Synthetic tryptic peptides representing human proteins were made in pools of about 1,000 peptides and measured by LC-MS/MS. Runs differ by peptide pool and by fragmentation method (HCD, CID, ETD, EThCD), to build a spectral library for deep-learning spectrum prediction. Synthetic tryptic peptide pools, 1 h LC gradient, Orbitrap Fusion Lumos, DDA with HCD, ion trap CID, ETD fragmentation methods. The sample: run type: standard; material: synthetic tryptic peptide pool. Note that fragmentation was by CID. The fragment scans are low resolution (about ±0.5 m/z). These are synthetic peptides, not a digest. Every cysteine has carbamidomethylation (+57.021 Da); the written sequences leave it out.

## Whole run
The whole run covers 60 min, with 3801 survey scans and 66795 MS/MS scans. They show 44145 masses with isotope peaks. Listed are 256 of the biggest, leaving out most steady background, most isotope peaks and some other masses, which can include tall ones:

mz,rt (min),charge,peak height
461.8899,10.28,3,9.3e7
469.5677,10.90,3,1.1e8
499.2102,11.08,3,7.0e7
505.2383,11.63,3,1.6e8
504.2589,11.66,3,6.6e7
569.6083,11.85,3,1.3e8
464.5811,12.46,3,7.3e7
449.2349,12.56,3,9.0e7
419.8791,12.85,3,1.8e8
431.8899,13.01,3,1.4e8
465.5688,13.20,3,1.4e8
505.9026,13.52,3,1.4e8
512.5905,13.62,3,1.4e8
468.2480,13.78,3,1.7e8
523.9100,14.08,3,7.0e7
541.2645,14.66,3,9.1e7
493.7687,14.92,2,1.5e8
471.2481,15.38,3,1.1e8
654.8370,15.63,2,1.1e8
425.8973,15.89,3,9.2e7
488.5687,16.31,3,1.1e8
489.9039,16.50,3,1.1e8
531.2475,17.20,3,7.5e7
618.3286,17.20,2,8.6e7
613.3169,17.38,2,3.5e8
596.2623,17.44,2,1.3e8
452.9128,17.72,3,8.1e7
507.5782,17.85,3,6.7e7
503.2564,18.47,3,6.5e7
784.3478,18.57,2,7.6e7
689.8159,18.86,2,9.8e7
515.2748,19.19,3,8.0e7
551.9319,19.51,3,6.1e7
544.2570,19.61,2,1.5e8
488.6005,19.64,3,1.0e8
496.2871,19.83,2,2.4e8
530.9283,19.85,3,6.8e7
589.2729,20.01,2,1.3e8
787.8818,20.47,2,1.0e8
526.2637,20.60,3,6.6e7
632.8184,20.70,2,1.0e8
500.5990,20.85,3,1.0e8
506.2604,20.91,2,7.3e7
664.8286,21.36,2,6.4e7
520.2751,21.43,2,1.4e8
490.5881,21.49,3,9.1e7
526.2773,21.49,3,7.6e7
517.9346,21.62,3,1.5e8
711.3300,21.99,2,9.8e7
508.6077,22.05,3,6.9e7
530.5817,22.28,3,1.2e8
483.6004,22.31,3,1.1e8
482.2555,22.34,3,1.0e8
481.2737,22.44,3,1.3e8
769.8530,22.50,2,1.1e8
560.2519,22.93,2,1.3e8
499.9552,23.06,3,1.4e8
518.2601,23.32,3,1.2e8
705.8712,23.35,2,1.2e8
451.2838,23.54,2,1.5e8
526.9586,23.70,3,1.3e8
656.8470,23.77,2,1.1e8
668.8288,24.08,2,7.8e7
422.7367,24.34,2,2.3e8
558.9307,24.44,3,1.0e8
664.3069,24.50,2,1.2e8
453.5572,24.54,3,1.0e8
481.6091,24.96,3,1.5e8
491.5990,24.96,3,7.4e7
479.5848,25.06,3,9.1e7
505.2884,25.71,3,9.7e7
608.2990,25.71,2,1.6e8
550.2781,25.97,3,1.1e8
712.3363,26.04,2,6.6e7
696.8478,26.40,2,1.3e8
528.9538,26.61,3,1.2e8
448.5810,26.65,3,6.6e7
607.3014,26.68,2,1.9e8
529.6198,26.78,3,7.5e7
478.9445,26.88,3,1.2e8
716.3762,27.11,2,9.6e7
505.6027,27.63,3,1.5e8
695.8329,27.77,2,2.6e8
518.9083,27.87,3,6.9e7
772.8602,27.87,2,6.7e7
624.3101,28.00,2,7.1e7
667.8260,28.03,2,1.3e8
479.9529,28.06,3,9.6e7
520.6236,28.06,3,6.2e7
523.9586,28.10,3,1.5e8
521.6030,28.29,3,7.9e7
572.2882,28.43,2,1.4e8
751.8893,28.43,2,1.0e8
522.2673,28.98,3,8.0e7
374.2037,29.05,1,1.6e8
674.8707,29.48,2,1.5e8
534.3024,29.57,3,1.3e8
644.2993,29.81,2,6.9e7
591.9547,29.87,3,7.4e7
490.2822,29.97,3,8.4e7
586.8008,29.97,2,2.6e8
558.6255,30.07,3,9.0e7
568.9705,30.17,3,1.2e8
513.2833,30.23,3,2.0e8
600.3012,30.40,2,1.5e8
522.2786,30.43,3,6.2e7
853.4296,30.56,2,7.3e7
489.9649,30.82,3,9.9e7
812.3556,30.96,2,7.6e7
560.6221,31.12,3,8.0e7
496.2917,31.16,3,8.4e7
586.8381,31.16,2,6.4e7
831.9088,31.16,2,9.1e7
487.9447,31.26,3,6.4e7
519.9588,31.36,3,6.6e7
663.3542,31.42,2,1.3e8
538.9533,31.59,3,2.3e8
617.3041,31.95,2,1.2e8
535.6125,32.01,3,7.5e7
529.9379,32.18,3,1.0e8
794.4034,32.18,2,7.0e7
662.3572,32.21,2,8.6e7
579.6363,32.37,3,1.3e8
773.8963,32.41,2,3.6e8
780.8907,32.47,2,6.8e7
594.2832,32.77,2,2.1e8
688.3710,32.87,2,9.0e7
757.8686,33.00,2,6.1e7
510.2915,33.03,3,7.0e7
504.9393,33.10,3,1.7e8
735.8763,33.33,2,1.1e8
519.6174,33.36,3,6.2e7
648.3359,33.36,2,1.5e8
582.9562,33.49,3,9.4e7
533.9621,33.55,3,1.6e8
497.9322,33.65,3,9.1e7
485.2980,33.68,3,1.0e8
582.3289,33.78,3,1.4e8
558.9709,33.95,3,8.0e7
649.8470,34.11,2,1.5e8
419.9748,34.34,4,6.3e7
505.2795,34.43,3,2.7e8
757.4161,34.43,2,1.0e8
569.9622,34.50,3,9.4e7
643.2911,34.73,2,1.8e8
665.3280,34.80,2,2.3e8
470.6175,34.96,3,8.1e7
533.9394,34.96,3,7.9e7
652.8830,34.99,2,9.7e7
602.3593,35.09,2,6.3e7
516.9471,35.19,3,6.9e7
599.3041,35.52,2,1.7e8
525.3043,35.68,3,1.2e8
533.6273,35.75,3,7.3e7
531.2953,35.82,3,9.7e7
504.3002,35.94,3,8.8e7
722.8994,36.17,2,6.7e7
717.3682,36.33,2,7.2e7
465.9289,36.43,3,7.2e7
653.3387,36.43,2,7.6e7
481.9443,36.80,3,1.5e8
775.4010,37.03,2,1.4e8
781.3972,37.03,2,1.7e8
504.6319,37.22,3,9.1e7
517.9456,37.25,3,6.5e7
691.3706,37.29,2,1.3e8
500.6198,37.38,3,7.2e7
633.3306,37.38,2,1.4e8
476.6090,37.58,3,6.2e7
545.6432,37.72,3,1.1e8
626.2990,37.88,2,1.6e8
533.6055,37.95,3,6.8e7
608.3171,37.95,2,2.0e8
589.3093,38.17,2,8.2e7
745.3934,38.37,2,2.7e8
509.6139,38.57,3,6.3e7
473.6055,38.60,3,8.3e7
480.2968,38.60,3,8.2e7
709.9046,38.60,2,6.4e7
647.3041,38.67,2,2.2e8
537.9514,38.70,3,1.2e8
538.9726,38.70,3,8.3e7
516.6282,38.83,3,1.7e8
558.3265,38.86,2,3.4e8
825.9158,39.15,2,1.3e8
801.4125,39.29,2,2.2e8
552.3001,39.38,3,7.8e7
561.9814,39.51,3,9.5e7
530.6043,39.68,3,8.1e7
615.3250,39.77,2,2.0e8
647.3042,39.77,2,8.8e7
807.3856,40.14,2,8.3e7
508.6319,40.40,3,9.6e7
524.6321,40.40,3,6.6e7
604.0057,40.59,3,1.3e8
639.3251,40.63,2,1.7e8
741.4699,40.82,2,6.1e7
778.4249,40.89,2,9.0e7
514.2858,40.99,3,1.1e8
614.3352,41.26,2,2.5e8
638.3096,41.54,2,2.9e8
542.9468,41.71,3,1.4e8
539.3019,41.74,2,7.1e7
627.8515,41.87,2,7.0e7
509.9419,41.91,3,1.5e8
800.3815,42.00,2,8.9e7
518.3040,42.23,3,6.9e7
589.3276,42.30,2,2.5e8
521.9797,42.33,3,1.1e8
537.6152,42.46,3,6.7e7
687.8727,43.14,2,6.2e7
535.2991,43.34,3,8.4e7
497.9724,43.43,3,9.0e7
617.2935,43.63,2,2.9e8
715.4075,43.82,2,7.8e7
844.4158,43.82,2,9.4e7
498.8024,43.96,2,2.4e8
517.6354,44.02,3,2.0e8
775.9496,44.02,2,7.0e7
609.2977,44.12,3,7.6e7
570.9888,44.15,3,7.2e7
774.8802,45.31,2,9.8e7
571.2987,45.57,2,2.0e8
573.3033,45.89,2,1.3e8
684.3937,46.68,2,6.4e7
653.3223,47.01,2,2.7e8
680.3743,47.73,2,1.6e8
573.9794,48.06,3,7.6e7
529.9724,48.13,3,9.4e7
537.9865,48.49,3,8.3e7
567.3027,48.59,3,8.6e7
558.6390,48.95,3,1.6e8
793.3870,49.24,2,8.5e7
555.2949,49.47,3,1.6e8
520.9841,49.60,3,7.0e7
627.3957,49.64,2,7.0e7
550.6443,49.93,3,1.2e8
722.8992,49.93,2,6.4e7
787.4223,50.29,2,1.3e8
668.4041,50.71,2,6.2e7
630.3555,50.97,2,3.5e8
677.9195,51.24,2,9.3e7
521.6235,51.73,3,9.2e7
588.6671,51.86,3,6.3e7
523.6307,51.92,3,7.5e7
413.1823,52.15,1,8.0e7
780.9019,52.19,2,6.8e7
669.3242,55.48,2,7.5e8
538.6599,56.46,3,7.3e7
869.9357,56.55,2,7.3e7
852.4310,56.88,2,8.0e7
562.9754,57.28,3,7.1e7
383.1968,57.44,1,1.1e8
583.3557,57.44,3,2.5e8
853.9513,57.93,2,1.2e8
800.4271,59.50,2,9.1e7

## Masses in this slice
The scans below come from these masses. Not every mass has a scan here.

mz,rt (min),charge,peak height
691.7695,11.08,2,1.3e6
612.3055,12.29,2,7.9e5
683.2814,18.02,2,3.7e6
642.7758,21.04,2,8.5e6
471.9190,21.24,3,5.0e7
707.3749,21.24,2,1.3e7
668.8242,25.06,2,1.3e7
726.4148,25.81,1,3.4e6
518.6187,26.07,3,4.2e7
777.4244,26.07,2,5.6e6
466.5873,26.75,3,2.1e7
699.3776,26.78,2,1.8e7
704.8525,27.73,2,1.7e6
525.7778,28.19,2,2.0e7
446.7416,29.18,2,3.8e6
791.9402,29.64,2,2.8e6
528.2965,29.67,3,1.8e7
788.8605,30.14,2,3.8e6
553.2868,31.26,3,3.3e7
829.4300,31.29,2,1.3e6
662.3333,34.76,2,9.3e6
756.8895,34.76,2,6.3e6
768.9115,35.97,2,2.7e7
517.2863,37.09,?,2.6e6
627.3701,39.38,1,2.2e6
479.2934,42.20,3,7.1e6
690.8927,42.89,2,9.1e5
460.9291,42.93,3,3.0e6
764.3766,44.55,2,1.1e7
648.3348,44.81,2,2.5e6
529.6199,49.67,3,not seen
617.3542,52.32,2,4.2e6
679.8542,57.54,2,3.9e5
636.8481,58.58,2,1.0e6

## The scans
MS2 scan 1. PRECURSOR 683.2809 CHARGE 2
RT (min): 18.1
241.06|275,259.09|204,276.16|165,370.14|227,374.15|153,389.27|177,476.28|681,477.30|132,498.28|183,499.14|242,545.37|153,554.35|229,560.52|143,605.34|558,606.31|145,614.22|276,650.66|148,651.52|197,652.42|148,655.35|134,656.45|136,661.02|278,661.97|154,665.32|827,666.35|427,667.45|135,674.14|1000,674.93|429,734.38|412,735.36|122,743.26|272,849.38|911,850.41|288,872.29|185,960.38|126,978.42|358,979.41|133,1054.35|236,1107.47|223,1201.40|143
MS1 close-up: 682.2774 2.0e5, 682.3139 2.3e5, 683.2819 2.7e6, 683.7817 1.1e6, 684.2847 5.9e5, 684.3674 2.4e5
Best candidate: EEEEDEESLEK [99%]
What each peak is:
- b_2-H2O, 241.06
- b_2, 259.09
- y_2, 276.16
- b_3-H2O, 370.14
- y_3, 389.27
- y_4, 476.28
- y_4 M+1, 477.30
- b_4-H2O, 499.14
- y_9-H2O 2+, 545.37
- y_9 2+, 554.35
- y_5, 605.34
- y_5 M+1, 606.31
- b_5-H2O, 614.22
- prec-H2O 2+, 674.14
- y_6, 734.38
- y_6 M+1, 735.36
- b_6-H2O, 743.26
- y_7, 849.38
- y_7 M+1, 850.41
- b_7-H2O, 872.29
- y_8-H2O, 960.38
- y_8, 978.42
- y_8 M+1, 979.41
- y_9, 1107.47
- b_10-H2O, 1201.40

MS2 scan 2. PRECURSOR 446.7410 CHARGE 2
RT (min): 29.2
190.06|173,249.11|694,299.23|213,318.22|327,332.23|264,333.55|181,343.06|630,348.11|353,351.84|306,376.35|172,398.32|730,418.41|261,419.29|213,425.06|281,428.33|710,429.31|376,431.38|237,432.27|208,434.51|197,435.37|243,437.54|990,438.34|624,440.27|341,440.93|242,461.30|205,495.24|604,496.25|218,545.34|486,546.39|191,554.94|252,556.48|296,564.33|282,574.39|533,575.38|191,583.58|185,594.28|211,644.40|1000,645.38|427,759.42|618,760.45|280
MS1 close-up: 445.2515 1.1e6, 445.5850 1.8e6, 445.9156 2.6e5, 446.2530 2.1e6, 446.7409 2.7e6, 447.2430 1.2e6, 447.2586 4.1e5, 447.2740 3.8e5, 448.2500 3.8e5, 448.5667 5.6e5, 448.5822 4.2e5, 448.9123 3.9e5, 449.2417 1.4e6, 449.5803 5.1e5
Best candidate: KAVVFVDD [98%]
What each peak is:
- y_2, 249.11
- b_3, 299.23
- y_3, 348.11
- b_4, 398.32
- prec-H2O 2+, 437.54
- y_4, 495.24
- y_4 M+1, 496.25
- b_5, 545.34
- b_5 M+1, 546.39
- y_5, 594.28
- b_6, 644.40
- b_6 M+1, 645.38
- b_7, 759.42
- b_7 M+1, 760.45

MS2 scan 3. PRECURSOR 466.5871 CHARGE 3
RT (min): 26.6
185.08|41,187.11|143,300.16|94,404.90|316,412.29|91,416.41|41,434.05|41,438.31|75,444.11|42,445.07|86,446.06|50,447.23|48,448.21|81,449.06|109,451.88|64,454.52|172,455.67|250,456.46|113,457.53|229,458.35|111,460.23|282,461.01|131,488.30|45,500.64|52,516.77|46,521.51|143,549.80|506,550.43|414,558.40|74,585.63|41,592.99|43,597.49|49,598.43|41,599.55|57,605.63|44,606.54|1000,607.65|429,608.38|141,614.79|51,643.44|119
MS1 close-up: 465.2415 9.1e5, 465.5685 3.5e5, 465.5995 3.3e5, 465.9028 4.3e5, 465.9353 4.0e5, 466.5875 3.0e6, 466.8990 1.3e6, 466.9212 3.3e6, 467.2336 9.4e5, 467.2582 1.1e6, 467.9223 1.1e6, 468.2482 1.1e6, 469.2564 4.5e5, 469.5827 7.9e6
Best candidate: GELGMSPPGSKIPK [90%]
What each peak is:
- b_2, 187.11
- b_3, 300.16
- y_12 3+ or b_9-H2O 2+, 404.90
- y_8 2+, 412.29
- y_9 2+, 455.67
- b_10 2+, 457.53
- a_5, 460.23
- b_5, 488.30
- y_10 2+ or b_11 2+, 521.51
- y_11 2+, 549.80
- y_12 2+, 606.54

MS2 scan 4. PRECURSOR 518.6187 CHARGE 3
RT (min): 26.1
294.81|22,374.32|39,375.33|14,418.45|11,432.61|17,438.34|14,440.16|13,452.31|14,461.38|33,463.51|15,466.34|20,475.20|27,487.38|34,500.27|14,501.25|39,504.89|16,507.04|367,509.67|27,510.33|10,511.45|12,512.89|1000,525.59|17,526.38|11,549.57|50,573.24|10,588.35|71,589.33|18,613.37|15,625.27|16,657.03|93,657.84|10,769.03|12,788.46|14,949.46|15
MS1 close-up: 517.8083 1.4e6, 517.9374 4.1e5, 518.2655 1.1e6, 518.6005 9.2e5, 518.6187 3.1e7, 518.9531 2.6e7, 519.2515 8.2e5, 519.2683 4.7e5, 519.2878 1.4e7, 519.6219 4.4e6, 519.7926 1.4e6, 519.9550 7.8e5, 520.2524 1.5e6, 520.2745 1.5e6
Best candidate: QLSQATHSLTLQAR [99%]
What each peak is:
- y_5 2+, 294.81
- y_3, 374.32
- y_3 M+1, 375.33
- y_4, 487.38
- prec-H2O 3+, 512.89
- y_10 2+, 549.57
- y_5, 588.35
- y_5 M+1, 589.33
- y_12 2+, 657.03

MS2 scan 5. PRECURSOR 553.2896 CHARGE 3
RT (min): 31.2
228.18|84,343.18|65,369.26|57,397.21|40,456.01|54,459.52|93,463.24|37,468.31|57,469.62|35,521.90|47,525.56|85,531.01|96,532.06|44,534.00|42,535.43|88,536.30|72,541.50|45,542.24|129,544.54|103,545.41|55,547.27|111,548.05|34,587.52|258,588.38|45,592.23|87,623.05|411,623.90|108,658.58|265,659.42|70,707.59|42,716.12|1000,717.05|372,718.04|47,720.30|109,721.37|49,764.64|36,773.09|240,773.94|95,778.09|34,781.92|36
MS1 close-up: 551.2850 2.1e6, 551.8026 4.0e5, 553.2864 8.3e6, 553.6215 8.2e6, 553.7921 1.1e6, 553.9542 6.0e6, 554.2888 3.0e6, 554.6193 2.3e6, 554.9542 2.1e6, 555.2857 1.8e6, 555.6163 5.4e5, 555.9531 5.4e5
Best candidate: LNDAALRALQECQR [99%]
What each peak is:
- b_2, 228.18
- b_3, 343.18
- b_4-NH3, 397.21
- y_3, 463.24
- y_8 2+, 531.01
- b_10 2+, 534.00
- prec-H2O 3+, 547.27
- y_9 2+, 587.52
- y_4, 592.23
- y_10 2+, 623.05
- y_11 2+, 658.58
- y_12 2+, 716.12
- y_5, 720.30
- y_5 M+1, 721.37
- y_13 2+, 773.09

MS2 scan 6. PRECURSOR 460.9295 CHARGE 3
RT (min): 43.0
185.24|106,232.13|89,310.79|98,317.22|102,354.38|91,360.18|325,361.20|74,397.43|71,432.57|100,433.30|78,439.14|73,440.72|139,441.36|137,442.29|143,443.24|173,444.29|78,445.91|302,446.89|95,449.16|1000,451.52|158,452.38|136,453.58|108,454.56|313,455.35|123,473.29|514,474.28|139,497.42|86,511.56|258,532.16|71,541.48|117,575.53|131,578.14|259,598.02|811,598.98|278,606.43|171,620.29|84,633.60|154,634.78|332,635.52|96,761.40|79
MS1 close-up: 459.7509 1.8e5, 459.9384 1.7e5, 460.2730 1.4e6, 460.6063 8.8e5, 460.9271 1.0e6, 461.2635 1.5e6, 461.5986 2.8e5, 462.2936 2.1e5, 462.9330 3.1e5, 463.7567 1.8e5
Best candidate: AVRFLSSFLQGR [99%]
What each peak is:
- y_2, 232.13
- y_5 2+, 310.79
- y_6 2+, 354.38
- y_3, 360.18
- y_3 M+1, 361.20
- y_8 2+ or b_8 2+, 454.56
- y_4, 473.29
- b_9 2+, 511.56
- b_10 2+, 575.53
- y_5, 620.29
- b_7, 761.40

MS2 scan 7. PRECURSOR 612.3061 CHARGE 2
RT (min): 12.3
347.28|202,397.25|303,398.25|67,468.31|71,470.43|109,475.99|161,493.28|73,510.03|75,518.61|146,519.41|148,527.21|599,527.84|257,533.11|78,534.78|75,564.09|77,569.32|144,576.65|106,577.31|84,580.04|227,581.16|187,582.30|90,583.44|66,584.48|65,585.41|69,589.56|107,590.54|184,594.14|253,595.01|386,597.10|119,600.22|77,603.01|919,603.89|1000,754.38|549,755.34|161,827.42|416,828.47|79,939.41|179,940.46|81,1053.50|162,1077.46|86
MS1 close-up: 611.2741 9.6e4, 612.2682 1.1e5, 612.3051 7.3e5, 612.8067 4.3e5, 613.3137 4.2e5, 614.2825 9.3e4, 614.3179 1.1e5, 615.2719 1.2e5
Best candidate: AVNGKGQGDYSK [99%]
What each peak is:
- y_3, 397.25
- y_3 M+1, 398.25
- b_5 or y_9 2+, 470.43
- y_10 2+ or b_6, 527.21
- y_5, 569.32
- prec-H2O 2+, 603.01
- y_7, 754.38
- y_7 M+1, 755.34
- b_9, 827.42
- b_9 M+1, 828.47
- y_9, 939.41
- y_9 M+1, 940.46
- y_10, 1053.50
- b_11, 1077.46

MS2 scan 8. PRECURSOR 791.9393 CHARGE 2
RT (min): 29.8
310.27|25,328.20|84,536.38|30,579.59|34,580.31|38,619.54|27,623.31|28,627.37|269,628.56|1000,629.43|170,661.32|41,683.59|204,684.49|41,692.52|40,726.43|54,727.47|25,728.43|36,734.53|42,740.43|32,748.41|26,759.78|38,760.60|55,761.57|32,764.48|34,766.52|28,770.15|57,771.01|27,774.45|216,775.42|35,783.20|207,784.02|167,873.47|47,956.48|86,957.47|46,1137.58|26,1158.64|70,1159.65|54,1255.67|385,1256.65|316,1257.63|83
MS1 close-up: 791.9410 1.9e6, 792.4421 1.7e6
Best candidate: AKQPPSTFVPQINR [90%]
What each peak is:
- b_3-H2O, 310.27
- b_3, 328.20
- y_5, 627.37
- y_11 2+, 628.56
- y_12-H2O 2+, 683.59
- y_6, 726.43
- y_6 M+1, 727.47
- prec-H2O 2+, 783.20
- y_7, 873.47
- b_9, 956.48
- y_10, 1158.64
- y_10 M+1, 1159.65
- y_11, 1255.67
- y_11 M+1, 1256.65

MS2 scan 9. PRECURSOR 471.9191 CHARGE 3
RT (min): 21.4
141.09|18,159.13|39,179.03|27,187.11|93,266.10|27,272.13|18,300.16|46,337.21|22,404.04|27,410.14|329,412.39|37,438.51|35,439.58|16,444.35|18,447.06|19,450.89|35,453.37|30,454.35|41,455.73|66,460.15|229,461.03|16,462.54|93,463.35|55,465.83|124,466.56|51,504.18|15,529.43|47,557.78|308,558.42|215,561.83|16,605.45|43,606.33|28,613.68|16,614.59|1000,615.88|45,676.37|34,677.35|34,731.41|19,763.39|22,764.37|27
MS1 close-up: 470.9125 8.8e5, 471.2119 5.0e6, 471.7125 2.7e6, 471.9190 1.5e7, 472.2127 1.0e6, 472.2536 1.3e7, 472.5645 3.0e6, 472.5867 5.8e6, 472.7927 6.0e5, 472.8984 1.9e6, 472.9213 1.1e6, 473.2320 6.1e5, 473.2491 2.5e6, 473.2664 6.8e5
Against scan 3, this peptide measures about 16.00 Da heavier. Shared peaks include that scan's b_2, b_3, y_8 2+ and y_9 2+. Moved by the same mass, divided by the ion's charge: that scan's y_11 2+ to 557.78, y_12 2+ to 614.59.
Best candidate: GELGM(ox)SPPGSKIPK [90%]
What each peak is:
- a_2, 159.13
- b_2, 187.11
- b_3, 300.16
- y_12 3+, 410.14
- y_8 2+, 412.39
- y_9 2+, 455.73
- y_11 2+, 557.78
- y_12 2+, 614.59

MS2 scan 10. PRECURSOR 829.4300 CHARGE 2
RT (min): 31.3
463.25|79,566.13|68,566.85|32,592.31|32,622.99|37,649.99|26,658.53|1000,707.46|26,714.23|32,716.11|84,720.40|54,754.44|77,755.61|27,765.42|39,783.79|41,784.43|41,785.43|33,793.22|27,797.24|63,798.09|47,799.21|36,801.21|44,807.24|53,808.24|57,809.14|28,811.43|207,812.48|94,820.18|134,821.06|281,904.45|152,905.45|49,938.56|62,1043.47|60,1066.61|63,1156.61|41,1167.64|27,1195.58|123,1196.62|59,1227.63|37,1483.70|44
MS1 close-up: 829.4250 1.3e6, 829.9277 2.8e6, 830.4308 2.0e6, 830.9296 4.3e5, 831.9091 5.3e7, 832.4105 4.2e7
The same neutral mass as scan 5, at another charge and at about the same time. Recurring here: that scan's y_3, y_4, y_5, y_10 2+, y_11 2+ and y_12 2+.
Best candidate: LNDAALRALQECQR [99%]
What each peak is:
- y_3, 463.25
- y_4, 592.31
- y_10 2+, 622.99
- y_11 2+, 658.53
- y_12 2+, 716.11
- y_5, 720.40
- b_7, 754.44
- b_7 M+1, 755.61
- prec-H2O 2+, 820.18
- y_7, 904.45
- y_7 M+1, 905.45
- b_9, 938.56
- y_8-NH3, 1043.47
- b_10, 1066.61
- y_9-NH3, 1156.61
- a_11, 1167.64
- b_11, 1195.58
- b_11 M+1, 1196.62
- y_10-NH3, 1227.63
- b_13, 1483.70

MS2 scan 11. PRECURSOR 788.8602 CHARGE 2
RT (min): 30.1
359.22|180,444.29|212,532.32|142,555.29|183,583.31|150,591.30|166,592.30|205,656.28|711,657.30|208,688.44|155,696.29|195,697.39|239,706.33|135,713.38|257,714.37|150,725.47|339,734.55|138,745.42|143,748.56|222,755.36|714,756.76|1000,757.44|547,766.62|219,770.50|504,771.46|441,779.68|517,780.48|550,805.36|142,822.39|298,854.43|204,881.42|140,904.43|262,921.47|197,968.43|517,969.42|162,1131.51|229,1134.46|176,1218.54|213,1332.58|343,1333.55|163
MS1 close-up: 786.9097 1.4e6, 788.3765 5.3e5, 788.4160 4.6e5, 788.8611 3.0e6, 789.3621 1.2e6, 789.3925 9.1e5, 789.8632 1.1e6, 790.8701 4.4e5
Best candidate: PFNSYNVVTCTM(ox)K [99%]
What each peak is:
- b_3, 359.22
- y_4, 555.29
- b_5-H2O, 591.30
- b_5-NH3, 592.30
- y_5, 656.28
- y_5 M+1, 657.30
- b_6-NH3, 706.33
- y_6, 755.36
- prec-H2O 2+, 779.68
- b_7-NH3, 805.36
- b_7, 822.39
- y_7, 854.43
- b_8-NH3, 904.43
- b_8, 921.47
- y_8, 968.43
- y_8 M+1, 969.42
- y_9, 1131.51
- y_10, 1218.54
- y_11, 1332.58
- y_11 M+1, 1333.55

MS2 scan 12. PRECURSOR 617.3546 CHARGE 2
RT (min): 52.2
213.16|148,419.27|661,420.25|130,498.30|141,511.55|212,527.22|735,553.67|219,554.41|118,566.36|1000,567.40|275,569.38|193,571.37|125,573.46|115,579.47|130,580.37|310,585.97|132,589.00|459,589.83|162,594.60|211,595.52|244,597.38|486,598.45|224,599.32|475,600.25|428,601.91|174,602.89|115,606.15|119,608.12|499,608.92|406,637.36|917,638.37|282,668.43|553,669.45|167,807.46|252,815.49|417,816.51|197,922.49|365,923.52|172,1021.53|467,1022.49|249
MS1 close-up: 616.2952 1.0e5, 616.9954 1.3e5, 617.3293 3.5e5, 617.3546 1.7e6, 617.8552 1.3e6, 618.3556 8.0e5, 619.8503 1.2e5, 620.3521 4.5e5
Best candidate: VIVDGIAFPFR [99%]
What each peak is:
- b_2, 213.16
- y_3, 419.27
- y_3 M+1, 420.25
- y_9 2+, 511.55
- y_4, 566.36
- y_4 M+1, 567.40
- a_6, 569.38
- b_6-H2O, 579.47
- b_6, 597.38
- b_6 M+1, 598.45
- prec-H2O 2+, 608.12
- y_5, 637.36
- y_5 M+1, 638.37
- b_7, 668.43
- b_7 M+1, 669.45
- y_7, 807.46
- b_8, 815.49
- b_8 M+1, 816.51
- y_8, 922.49
- y_8 M+1, 923.52
- y_9, 1021.53
- y_9 M+1, 1022.49

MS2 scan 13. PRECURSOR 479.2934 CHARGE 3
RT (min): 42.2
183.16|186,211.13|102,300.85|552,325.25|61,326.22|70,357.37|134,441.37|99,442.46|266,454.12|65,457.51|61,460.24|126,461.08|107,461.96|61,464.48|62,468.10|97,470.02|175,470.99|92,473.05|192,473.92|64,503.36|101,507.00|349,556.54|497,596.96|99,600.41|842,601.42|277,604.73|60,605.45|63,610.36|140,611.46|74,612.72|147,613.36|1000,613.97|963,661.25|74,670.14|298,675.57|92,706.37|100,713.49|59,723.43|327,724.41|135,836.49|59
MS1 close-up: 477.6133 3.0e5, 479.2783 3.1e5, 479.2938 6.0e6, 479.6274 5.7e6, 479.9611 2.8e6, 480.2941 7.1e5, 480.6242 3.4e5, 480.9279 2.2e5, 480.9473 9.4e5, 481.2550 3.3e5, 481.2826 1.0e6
Best candidate: PINVEGLLPSKIR [99%]
What each peak is:
- a_2, 183.16
- b_2, 211.13
- y_5 2+, 300.85
- b_3, 325.25
- y_6 2+, 357.37
- y_8 2+, 442.46
- y_4, 503.36
- y_9 2+, 507.00
- y_10 2+, 556.54
- y_5, 600.41
- y_5 M+1, 601.42
- b_6, 610.36
- b_6 M+1, 611.46
- y_11 2+, 613.36
- y_12 2+, 670.14
- b_7-NH3, 706.37
- y_6, 713.49
- b_7, 723.43
- b_7 M+1, 724.41
- b_8, 836.49

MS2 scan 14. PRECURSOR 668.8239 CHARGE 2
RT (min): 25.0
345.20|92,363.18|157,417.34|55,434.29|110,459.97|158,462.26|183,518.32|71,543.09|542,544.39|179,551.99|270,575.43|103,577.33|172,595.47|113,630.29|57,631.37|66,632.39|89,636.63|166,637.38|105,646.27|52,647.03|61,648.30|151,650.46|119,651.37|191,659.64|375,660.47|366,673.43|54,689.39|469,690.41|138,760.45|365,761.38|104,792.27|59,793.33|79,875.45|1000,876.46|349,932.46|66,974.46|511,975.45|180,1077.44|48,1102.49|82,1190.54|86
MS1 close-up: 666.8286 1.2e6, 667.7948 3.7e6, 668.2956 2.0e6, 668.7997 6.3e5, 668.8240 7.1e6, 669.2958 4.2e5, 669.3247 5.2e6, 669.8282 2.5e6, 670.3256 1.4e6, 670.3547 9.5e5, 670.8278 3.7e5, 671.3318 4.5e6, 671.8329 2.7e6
Best candidate: FSQVDAGNEELK [99%]
What each peak is:
- b_3-H2O, 345.20
- b_3, 363.18
- a_4, 434.29
- b_4, 462.26
- y_4, 518.32
- y_10 2+, 551.99
- b_5, 577.33
- y_11 2+, 595.47
- b_6-H2O, 630.29
- b_6-NH3, 631.37
- y_5, 632.39
- b_6, 648.30
- prec-H2O 2+, 659.64
- y_6, 689.39
- y_6 M+1, 690.41
- y_7, 760.45
- y_7 M+1, 761.38
- y_8, 875.45
- y_8 M+1, 876.46
- y_9, 974.46
- y_9 M+1, 975.45
- b_10, 1077.44
- y_10, 1102.49
- b_11, 1190.54

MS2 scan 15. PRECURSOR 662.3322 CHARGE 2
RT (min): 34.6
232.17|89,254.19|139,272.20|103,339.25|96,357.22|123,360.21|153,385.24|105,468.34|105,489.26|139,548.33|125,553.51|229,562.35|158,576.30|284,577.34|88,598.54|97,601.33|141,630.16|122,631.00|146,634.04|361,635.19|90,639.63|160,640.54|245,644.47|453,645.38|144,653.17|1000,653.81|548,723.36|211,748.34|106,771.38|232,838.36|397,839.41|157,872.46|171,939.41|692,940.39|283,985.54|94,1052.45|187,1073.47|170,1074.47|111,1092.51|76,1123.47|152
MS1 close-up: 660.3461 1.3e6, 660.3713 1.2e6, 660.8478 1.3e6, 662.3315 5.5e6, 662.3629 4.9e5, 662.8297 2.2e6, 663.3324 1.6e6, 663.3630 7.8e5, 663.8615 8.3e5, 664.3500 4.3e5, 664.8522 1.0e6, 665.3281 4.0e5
Best candidate: ISALTDFSEGAGR [99%]
What each peak is:
- y_2, 232.17
- b_3-H2O, 254.19
- b_3, 272.20
- a_4, 357.22
- y_4, 360.21
- b_4, 385.24
- b_5-H2O, 468.34
- y_5, 489.26
- y_11 2+, 562.35
- y_6, 576.30
- y_6 M+1, 577.34
- b_6, 601.33
- prec-H2O 2+, 653.17
- y_7, 723.36
- b_7, 748.34
- y_8, 838.36
- y_8 M+1, 839.41
- y_9, 939.41
- y_9 M+1, 940.39
- y_10, 1052.45
- b_11, 1092.51
- y_11, 1123.47

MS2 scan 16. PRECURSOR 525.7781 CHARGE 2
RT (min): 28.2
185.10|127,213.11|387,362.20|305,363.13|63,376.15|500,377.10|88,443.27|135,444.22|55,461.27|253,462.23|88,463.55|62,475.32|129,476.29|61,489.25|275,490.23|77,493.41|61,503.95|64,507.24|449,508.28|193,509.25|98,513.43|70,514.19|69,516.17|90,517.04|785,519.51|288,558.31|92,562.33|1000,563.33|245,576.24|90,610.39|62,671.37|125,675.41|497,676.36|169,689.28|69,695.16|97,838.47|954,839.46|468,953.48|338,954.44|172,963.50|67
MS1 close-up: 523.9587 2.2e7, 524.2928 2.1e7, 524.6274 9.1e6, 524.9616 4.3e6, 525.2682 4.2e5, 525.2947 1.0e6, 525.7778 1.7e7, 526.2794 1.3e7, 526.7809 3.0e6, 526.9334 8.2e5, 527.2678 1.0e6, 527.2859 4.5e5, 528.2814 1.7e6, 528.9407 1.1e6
Best candidate: PDYISISQK [99%]
What each peak is:
- a_2, 185.10
- b_2, 213.11
- y_3, 362.20
- y_3 M+1, 363.13
- b_3, 376.15
- b_3 M+1, 377.10
- a_4, 461.27
- y_4, 475.32
- b_4, 489.25
- b_4 M+1, 490.23
- prec-H2O 2+, 517.04
- b_5-H2O, 558.31
- y_5, 562.33
- y_5 M+1, 563.33
- b_5, 576.24
- b_6-H2O, 671.37
- y_6, 675.41
- y_6 M+1, 676.36
- b_6, 689.28
- y_7, 838.47
- y_7 M+1, 839.46
- y_8, 953.48
- y_8 M+1, 954.44

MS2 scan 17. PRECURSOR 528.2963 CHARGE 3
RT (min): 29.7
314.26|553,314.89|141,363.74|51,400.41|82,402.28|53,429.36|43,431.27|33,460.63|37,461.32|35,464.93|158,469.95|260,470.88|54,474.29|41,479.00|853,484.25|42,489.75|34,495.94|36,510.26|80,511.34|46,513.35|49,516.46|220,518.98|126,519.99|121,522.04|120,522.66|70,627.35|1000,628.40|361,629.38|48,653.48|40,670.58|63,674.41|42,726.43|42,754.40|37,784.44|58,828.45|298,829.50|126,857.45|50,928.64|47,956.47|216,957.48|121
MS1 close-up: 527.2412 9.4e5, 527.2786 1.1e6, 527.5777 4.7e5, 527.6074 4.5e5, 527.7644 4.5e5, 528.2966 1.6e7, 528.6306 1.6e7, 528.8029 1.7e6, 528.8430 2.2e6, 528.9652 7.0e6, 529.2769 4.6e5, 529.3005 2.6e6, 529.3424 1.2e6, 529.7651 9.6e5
The same neutral mass as scan 8, at another charge and at about the same time. The peaks in common include scan 8's b_9, y_5 and y_6.
Best candidate: AKQPPSTFVPQINR [90%]
What each peak is:
- y_5 2+, 314.26
- y_6 2+, 363.74
- y_3, 402.28
- b_8 2+, 429.36
- b_9-H2O 2+, 469.95
- b_9 2+, 479.00
- y_4-NH3, 513.35
- y_5, 627.35
- y_6, 726.43
- b_8, 857.45
- b_9, 956.47
- b_9 M+1, 957.48

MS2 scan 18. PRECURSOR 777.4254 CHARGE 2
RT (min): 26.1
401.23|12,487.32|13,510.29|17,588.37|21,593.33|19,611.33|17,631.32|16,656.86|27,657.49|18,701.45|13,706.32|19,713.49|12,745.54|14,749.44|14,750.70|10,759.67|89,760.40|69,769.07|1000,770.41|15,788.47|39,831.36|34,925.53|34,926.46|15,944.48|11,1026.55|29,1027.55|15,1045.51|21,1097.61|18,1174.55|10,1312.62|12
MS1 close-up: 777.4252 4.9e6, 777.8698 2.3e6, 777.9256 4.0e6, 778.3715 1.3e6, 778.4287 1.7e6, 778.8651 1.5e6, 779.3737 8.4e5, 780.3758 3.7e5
Same neutral mass as scan 4, at another charge and at about the same time. Recurring here: that scan's y_4, y_5 and y_12 2+.
Best candidate: QLSQATHSLTLQAR [99%]
What each peak is:
- y_4, 487.32
- b_5-H2O, 510.29
- y_5, 588.37
- b_6-H2O, 611.33
- y_12 2+, 656.86
- y_6, 701.45
- y_7, 788.47
- y_8, 925.53
- y_8 M+1, 926.46
- y_9, 1026.55
- y_9 M+1, 1027.55

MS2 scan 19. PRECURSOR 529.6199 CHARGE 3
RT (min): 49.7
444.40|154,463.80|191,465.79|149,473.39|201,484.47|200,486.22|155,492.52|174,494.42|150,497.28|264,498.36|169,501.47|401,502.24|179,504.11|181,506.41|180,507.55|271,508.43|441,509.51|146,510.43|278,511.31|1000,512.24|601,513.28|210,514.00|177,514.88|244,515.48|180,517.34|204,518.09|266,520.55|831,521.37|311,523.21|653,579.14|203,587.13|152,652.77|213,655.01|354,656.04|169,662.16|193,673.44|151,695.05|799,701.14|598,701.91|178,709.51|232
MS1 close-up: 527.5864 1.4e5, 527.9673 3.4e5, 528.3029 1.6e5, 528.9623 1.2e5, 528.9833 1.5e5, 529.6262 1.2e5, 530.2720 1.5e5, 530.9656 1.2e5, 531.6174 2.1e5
Best candidate: unidentified

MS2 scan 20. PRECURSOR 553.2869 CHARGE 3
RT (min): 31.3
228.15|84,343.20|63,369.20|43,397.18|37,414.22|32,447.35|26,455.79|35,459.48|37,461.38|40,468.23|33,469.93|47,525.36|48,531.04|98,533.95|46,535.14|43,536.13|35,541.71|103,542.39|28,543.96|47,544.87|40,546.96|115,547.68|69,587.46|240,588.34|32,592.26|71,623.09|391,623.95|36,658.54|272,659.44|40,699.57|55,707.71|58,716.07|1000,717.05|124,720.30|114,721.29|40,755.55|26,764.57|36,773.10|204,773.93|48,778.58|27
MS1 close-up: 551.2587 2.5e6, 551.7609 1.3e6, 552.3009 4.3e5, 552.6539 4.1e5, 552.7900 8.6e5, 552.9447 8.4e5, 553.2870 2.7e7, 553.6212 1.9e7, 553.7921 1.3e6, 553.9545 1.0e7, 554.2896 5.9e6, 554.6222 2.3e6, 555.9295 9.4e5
Same neutral mass as scan 10, at another charge and at about the same time. Recurring here: that scan's y_4, y_5, y_10 2+, y_11 2+ and y_12 2+.
Best candidate: LNDAALRALQECQR [99%]
What each peak is:
- b_2, 228.15
- b_3, 343.20
- b_4-NH3, 397.18
- b_4, 414.22
- b_5-NH3, 468.23
- b_9 2+, 469.93
- y_8 2+, 531.04
- b_10 2+, 533.95
- y_9 2+, 587.46
- y_4, 592.26
- y_10 2+, 623.09
- y_11 2+, 658.54
- y_12 2+, 716.07
- y_5, 720.30
- y_5 M+1, 721.29
- y_13 2+, 773.10

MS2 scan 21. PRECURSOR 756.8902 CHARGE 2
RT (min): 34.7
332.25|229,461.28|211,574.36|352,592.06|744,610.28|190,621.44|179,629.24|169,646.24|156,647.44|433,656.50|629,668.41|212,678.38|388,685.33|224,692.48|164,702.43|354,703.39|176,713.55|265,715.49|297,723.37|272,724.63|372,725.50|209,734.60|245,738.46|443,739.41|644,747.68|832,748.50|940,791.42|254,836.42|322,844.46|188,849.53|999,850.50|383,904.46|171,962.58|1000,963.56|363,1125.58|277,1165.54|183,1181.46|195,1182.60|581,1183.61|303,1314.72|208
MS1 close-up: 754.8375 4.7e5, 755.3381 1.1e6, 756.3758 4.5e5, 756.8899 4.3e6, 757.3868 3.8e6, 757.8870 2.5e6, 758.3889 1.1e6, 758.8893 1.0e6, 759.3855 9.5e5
Best candidate: NSEGYLFQLEKGK [99%]
What each peak is:
- y_3, 332.25
- y_4, 461.28
- y_5, 574.36
- y_10 2+, 592.06
- b_6-H2O, 646.24
- y_11 2+, 656.50
- y_6-NH3, 685.33
- y_6, 702.43
- y_6 M+1, 703.39
- prec-H2O 2+, 747.68
- y_7, 849.53
- y_7 M+1, 850.50
- y_8, 962.58
- y_8 M+1, 963.56
- y_9, 1125.58
- y_10-NH3, 1165.54
- b_10, 1181.46
- y_10, 1182.60
- y_10 M+1, 1183.61

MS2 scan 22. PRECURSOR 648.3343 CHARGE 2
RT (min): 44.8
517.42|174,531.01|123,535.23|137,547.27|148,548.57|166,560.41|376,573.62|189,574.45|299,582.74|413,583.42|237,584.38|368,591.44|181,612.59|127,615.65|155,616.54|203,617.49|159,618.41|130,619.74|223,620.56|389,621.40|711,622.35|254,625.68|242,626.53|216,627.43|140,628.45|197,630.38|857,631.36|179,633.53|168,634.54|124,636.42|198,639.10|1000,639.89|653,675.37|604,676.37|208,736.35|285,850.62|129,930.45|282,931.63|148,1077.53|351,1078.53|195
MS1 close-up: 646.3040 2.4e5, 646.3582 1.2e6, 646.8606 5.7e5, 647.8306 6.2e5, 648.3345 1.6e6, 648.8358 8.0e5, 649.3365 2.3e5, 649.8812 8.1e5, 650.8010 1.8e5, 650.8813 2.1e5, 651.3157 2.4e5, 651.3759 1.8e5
Best candidate: KVANFDPGTFSL [80%]
What each peak is:
- b_5, 560.41
- y_6, 621.40
- y_6 M+1, 622.35
- prec-H2O 2+, 639.10
- b_6, 675.37
- b_6 M+1, 676.37
- y_7, 736.35
- b_9, 930.45
- b_9 M+1, 931.63
- b_10, 1077.53
- b_10 M+1, 1078.53

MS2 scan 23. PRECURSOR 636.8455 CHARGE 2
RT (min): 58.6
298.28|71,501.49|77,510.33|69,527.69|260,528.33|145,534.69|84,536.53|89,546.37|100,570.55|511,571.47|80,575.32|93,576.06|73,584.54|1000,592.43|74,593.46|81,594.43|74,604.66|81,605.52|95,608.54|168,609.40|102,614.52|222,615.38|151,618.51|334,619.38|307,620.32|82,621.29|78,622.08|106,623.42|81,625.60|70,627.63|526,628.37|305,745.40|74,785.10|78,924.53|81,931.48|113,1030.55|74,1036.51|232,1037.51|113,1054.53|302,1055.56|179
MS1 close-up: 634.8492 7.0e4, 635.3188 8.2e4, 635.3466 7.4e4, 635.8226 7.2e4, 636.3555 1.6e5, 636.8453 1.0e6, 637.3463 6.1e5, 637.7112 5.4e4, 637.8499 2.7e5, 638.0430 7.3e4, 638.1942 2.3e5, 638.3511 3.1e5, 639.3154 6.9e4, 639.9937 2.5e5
Best candidate: ELVDALYHLLS [99%]
What each peak is:
- b_5-H2O, 510.33
- b_5, 528.33
- b_10 2+, 584.54
- b_6-H2O, 623.42
- prec-H2O 2+, 627.63
- y_6, 745.40
- y_8, 931.48
- y_9, 1030.55
- b_9-H2O, 1036.51
- b_9-H2O M+1, 1037.51
- b_9, 1054.53
- b_9 M+1, 1055.56

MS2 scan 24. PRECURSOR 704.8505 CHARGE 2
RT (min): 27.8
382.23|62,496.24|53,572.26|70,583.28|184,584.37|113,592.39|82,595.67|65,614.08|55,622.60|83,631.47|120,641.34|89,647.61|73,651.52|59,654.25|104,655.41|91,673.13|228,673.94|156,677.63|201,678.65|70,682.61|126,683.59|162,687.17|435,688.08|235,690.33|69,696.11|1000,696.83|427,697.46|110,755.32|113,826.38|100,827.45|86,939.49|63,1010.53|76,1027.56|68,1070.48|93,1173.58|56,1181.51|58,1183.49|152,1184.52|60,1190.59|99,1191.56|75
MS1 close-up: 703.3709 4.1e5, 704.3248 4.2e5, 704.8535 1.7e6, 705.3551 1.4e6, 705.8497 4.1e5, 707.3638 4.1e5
Best candidate: QVELNSEKVYAE [99%]
What each peak is:
- y_3, 382.23
- y_5-NH3, 592.39
- b_11 2+, 631.47
- b_6-NH3, 654.25
- prec-H2O 2+, 696.11
- prec-NH3 2+, 696.83
- y_8, 939.49
- b_9-NH3, 1010.53
- b_9, 1027.56
- b_10-NH3, 1173.58
- y_10, 1181.51
- b_10, 1190.59
- b_10 M+1, 1191.56

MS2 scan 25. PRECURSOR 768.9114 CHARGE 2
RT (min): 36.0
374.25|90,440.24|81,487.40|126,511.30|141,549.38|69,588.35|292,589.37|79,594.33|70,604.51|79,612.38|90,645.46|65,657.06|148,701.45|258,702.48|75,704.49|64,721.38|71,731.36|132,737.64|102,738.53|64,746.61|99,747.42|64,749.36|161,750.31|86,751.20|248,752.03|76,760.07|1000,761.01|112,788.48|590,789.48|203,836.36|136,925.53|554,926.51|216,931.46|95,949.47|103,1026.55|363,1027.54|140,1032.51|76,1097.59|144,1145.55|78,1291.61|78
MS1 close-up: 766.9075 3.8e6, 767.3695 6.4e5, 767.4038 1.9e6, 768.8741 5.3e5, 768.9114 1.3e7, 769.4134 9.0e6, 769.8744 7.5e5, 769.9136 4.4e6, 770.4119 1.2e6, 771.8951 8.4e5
Relative to scan 4, the neutral mass is about 17.03 Da lighter. The peaks in common include scan 4's y_3, y_4, y_5, y_10 2+ and y_12 2+.
Best candidate: (pyro)-QLSQATHSLTLQAR [99%]
What each peak is:
- y_3, 374.25
- b_4, 440.24
- y_4, 487.40
- b_5, 511.30
- y_10 2+, 549.38
- y_5, 588.35
- y_5 M+1, 589.37
- b_6-H2O, 594.33
- y_11-H2O 2+, 604.51
- b_6, 612.38
- y_12 2+, 657.06
- y_6, 701.45
- y_6 M+1, 702.48
- y_13-H2O 2+, 704.49
- a_7, 721.38
- b_7-H2O, 731.36
- b_7, 749.36
- b_7 M+1, 750.31
- prec-H2O 2+, 760.07
- y_7, 788.48
- y_7 M+1, 789.48
- b_8, 836.36
- y_8, 925.53
- y_8 M+1, 926.51
- b_9-H2O, 931.46
- b_9, 949.47
- y_9, 1026.55
- y_9 M+1, 1027.54
- b_10-H2O, 1032.51
- y_10, 1097.59
- b_11-H2O, 1145.55
- b_12, 1291.61

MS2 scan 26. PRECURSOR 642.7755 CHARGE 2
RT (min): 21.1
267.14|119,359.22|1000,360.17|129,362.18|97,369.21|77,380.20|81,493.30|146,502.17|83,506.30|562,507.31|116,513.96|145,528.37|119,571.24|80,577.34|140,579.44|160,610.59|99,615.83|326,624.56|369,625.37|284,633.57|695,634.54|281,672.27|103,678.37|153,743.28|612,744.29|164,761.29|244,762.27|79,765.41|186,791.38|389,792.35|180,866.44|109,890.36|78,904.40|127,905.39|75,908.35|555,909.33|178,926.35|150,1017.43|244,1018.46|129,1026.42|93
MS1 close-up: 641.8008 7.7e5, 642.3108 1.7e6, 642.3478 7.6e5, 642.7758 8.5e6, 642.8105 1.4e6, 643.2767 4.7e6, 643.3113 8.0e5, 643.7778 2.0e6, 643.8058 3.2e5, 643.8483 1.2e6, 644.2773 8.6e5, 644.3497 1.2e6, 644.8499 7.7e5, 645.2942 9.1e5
Best candidate: EECTSTAFPDK [99%]
What each peak is:
- y_3, 359.22
- y_3 M+1, 360.17
- b_4-H2O, 502.17
- y_4, 506.30
- y_4 M+1, 507.31
- y_9 2+, 513.96
- y_5, 577.34
- prec-H2O 2+, 633.57
- y_6, 678.37
- b_7-H2O, 761.29
- y_7, 765.41
- y_8, 866.44
- b_8-H2O, 908.35
- b_8-H2O M+1, 909.33
- b_8, 926.35
- y_9, 1026.42

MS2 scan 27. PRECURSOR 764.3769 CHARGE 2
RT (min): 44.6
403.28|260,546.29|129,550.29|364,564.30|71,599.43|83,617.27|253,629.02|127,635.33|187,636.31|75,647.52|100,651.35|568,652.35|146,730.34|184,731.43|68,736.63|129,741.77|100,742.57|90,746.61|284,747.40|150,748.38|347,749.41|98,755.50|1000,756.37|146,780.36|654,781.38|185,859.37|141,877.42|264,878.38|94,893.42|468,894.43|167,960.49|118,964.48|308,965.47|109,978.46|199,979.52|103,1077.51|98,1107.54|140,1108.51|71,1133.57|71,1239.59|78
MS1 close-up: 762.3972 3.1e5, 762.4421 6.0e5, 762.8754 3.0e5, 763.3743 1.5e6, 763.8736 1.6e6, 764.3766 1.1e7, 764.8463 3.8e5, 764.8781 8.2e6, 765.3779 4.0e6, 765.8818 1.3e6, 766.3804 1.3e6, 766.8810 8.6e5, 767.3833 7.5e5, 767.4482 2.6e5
Best candidate: SFSELALETRFNN [95%]
What each peak is:
- b_5-H2O, 546.29
- y_4, 550.29
- b_5, 564.30
- b_6-H2O, 617.27
- b_6, 635.33
- b_6 M+1, 636.31
- y_11 2+, 647.52
- y_5, 651.35
- y_5 M+1, 652.35
- b_7-H2O, 730.34
- b_7-H2O M+1, 731.43
- b_7, 748.38
- b_7 M+1, 749.41
- prec-H2O 2+, 755.50
- y_6, 780.36
- y_6 M+1, 781.38
- b_8-H2O, 859.37
- b_8, 877.42
- b_8 M+1, 878.38
- y_7, 893.42
- y_7 M+1, 894.43
- b_9-H2O, 960.49
- y_8, 964.48
- y_8 M+1, 965.47
- b_9, 978.46
- b_9 M+1, 979.52
- y_9, 1077.51

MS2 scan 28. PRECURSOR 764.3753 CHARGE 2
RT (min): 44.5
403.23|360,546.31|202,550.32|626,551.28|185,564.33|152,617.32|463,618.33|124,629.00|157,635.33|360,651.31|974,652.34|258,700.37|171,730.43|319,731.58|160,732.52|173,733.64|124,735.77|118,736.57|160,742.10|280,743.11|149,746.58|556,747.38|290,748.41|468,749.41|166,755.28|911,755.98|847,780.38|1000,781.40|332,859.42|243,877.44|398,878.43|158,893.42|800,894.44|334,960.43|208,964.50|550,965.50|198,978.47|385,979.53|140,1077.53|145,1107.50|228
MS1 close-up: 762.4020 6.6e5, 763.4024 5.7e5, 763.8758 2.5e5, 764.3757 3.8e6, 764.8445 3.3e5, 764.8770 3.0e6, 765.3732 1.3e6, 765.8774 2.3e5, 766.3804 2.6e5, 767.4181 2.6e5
The same precursor as scan 27 and at about the same time. Shared peaks include scan 27's b_8, b_9, y_4, y_5, y_6, y_7, y_8 and y_9.
Best candidate: SFSELALETRFNN [95%]
What each peak is:
- b_5-H2O, 546.31
- y_4, 550.32
- y_4 M+1, 551.28
- b_5, 564.33
- b_6-H2O, 617.32
- b_6-H2O M+1, 618.33
- b_6, 635.33
- y_5, 651.31
- y_5 M+1, 652.34
- b_7-H2O, 730.43
- b_7-H2O M+1, 731.58
- b_7, 748.41
- b_7 M+1, 749.41
- prec-H2O 2+, 755.28
- y_6, 780.38
- y_6 M+1, 781.40
- b_8-H2O, 859.42
- b_8, 877.44
- b_8 M+1, 878.43
- y_7, 893.42
- y_7 M+1, 894.44
- b_9-H2O, 960.43
- y_8, 964.50
- y_8 M+1, 965.50
- b_9, 978.47
- b_9 M+1, 979.53
- y_9, 1077.53

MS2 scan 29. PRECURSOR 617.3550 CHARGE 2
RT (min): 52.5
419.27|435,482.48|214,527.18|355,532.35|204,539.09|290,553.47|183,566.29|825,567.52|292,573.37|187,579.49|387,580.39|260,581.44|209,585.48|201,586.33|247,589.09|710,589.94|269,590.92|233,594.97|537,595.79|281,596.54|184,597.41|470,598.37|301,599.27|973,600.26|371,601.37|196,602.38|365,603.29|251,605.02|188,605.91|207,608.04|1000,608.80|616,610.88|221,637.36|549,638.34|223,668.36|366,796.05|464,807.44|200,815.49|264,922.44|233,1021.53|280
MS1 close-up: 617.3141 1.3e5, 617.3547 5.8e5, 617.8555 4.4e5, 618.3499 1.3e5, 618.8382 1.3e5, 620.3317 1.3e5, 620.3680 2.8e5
Same precursor as scan 12 and at about the same time. The peaks in common include that scan's b_7, b_8, y_3, y_4, y_5, y_7, y_8 and y_9.
Best candidate: VIVDGIAFPFR [99%]
What each peak is:
- y_3, 419.27
- y_4, 566.29
- b_6, 597.41
- prec-H2O 2+, 608.04
- y_5, 637.36
- y_5 M+1, 638.34
- b_7, 668.36
- y_7, 807.44
- b_8, 815.49
- y_8, 922.44
- y_9, 1021.53

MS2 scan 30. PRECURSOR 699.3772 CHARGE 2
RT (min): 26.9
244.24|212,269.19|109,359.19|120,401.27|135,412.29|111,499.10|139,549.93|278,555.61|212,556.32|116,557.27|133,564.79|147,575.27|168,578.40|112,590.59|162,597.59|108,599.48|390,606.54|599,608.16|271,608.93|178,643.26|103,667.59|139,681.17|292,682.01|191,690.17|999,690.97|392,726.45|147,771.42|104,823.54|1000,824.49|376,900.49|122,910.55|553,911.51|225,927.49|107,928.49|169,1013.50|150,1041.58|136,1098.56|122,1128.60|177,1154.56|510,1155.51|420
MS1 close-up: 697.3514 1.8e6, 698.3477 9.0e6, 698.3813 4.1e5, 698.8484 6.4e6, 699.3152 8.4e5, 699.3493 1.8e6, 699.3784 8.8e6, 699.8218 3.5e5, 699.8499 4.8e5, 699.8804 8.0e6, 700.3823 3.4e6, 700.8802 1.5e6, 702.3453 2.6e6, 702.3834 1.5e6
Same neutral mass as scan 3, in a different charge state and at about the same time. The peaks in common include scan 3's y_8 2+, y_11 2+ and y_12 2+.
Best candidate: GELGMSPPGSKIPK [99%]
What each peak is:
- y_2, 244.24
- y_8 2+, 412.29
- y_11 2+, 549.93
- b_6-H2O, 557.27
- b_6, 575.27
- y_12 2+, 606.54
- prec-H2O 2+, 690.17
- y_7, 726.45
- y_8, 823.54
- y_8 M+1, 824.49
- y_9, 910.55
- y_9 M+1, 911.51
- a_11, 1013.50
- y_10, 1041.58
- y_11, 1098.56
- b_12, 1154.56
- b_12 M+1, 1155.51

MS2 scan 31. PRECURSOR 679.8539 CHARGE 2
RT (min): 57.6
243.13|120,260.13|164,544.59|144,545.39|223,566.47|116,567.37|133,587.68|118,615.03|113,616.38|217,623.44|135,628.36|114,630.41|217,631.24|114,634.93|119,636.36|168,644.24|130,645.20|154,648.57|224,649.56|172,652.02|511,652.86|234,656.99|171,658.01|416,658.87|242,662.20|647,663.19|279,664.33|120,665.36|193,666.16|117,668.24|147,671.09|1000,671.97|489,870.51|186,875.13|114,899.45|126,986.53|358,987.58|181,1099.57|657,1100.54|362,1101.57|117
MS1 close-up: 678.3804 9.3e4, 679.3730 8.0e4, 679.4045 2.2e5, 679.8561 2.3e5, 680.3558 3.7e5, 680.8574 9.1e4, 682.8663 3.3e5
Best candidate: VCLSDLFTYLK [99%]
What each peak is:
- y_2-NH3, 243.13
- b_2 or y_2, 260.13
- y_10 2+, 630.41
- prec-H2O 2+, 671.09
- y_7, 899.45
- y_8, 986.53
- y_8 M+1, 987.58
- y_9, 1099.57
- y_9 M+1, 1100.54

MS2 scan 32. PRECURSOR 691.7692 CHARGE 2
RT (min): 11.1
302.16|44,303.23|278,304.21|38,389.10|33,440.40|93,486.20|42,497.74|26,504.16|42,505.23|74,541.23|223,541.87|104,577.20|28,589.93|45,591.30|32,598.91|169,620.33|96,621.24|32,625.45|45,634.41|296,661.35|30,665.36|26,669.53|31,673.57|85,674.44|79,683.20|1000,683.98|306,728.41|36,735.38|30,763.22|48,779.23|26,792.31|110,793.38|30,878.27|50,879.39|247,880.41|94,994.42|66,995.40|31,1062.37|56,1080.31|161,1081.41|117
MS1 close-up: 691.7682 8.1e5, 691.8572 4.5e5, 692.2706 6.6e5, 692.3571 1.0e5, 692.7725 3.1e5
Best candidate: DADSDSGDDSDKR [99%]
What each peak is:
- b_3, 302.16
- y_2, 303.23
- b_4, 389.10
- y_8 2+, 440.40
- b_5-H2O, 486.20
- y_9 2+, 497.74
- b_5, 504.16
- y_4, 505.23
- y_10 2+, 541.23
- b_6, 591.30
- y_11 2+, 598.91
- y_5, 620.33
- y_5 M+1, 621.24
- y_12 2+, 634.41
- prec-H2O 2+, 683.20
- y_6, 735.38
- b_8, 763.22
- y_7, 792.31
- y_7 M+1, 793.38
- b_9, 878.27
- y_8, 879.39
- y_8 M+1, 880.41
- y_9, 994.42
- y_9 M+1, 995.40
- b_11-H2O, 1062.37
- b_11, 1080.31
- y_10, 1081.41

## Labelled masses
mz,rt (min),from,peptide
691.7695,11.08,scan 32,DADSDSGDDSDKR
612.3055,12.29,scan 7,AVNGKGQGDYSK
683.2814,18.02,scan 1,EEEEDEESLEK
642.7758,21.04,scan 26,EECTSTAFPDK
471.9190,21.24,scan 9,GELGM(ox)SPPGSKIPK
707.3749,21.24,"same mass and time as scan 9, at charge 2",GELGM(ox)SPPGSKIPK
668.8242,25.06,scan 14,FSQVDAGNEELK
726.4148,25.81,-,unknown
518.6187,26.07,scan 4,QLSQATHSLTLQAR
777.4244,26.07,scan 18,QLSQATHSLTLQAR
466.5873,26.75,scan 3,GELGMSPPGSKIPK
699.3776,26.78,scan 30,GELGMSPPGSKIPK
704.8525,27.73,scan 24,QVELNSEKVYAE
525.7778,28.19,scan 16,PDYISISQK
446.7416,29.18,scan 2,KAVVFVDD
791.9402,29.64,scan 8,AKQPPSTFVPQINR
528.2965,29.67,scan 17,AKQPPSTFVPQINR
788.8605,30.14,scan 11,PFNSYNVVTCTM(ox)K
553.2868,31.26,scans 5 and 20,LNDAALRALQECQR
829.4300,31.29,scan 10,LNDAALRALQECQR
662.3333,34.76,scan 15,ISALTDFSEGAGR
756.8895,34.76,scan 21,NSEGYLFQLEKGK
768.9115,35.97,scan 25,(pyro)-QLSQATHSLTLQAR
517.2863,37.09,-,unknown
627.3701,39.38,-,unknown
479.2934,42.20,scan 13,PINVEGLLPSKIR
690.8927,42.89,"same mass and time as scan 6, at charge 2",AVRFLSSFLQGR
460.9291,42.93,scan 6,AVRFLSSFLQGR
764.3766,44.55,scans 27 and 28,SFSELALETRFNN
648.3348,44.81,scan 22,KVANFDPGTFSL (uncertain)
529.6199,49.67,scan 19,unknown
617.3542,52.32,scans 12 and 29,VIVDGIAFPFR
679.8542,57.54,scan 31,VCLSDLFTYLK
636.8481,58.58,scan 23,ELVDALYHLLS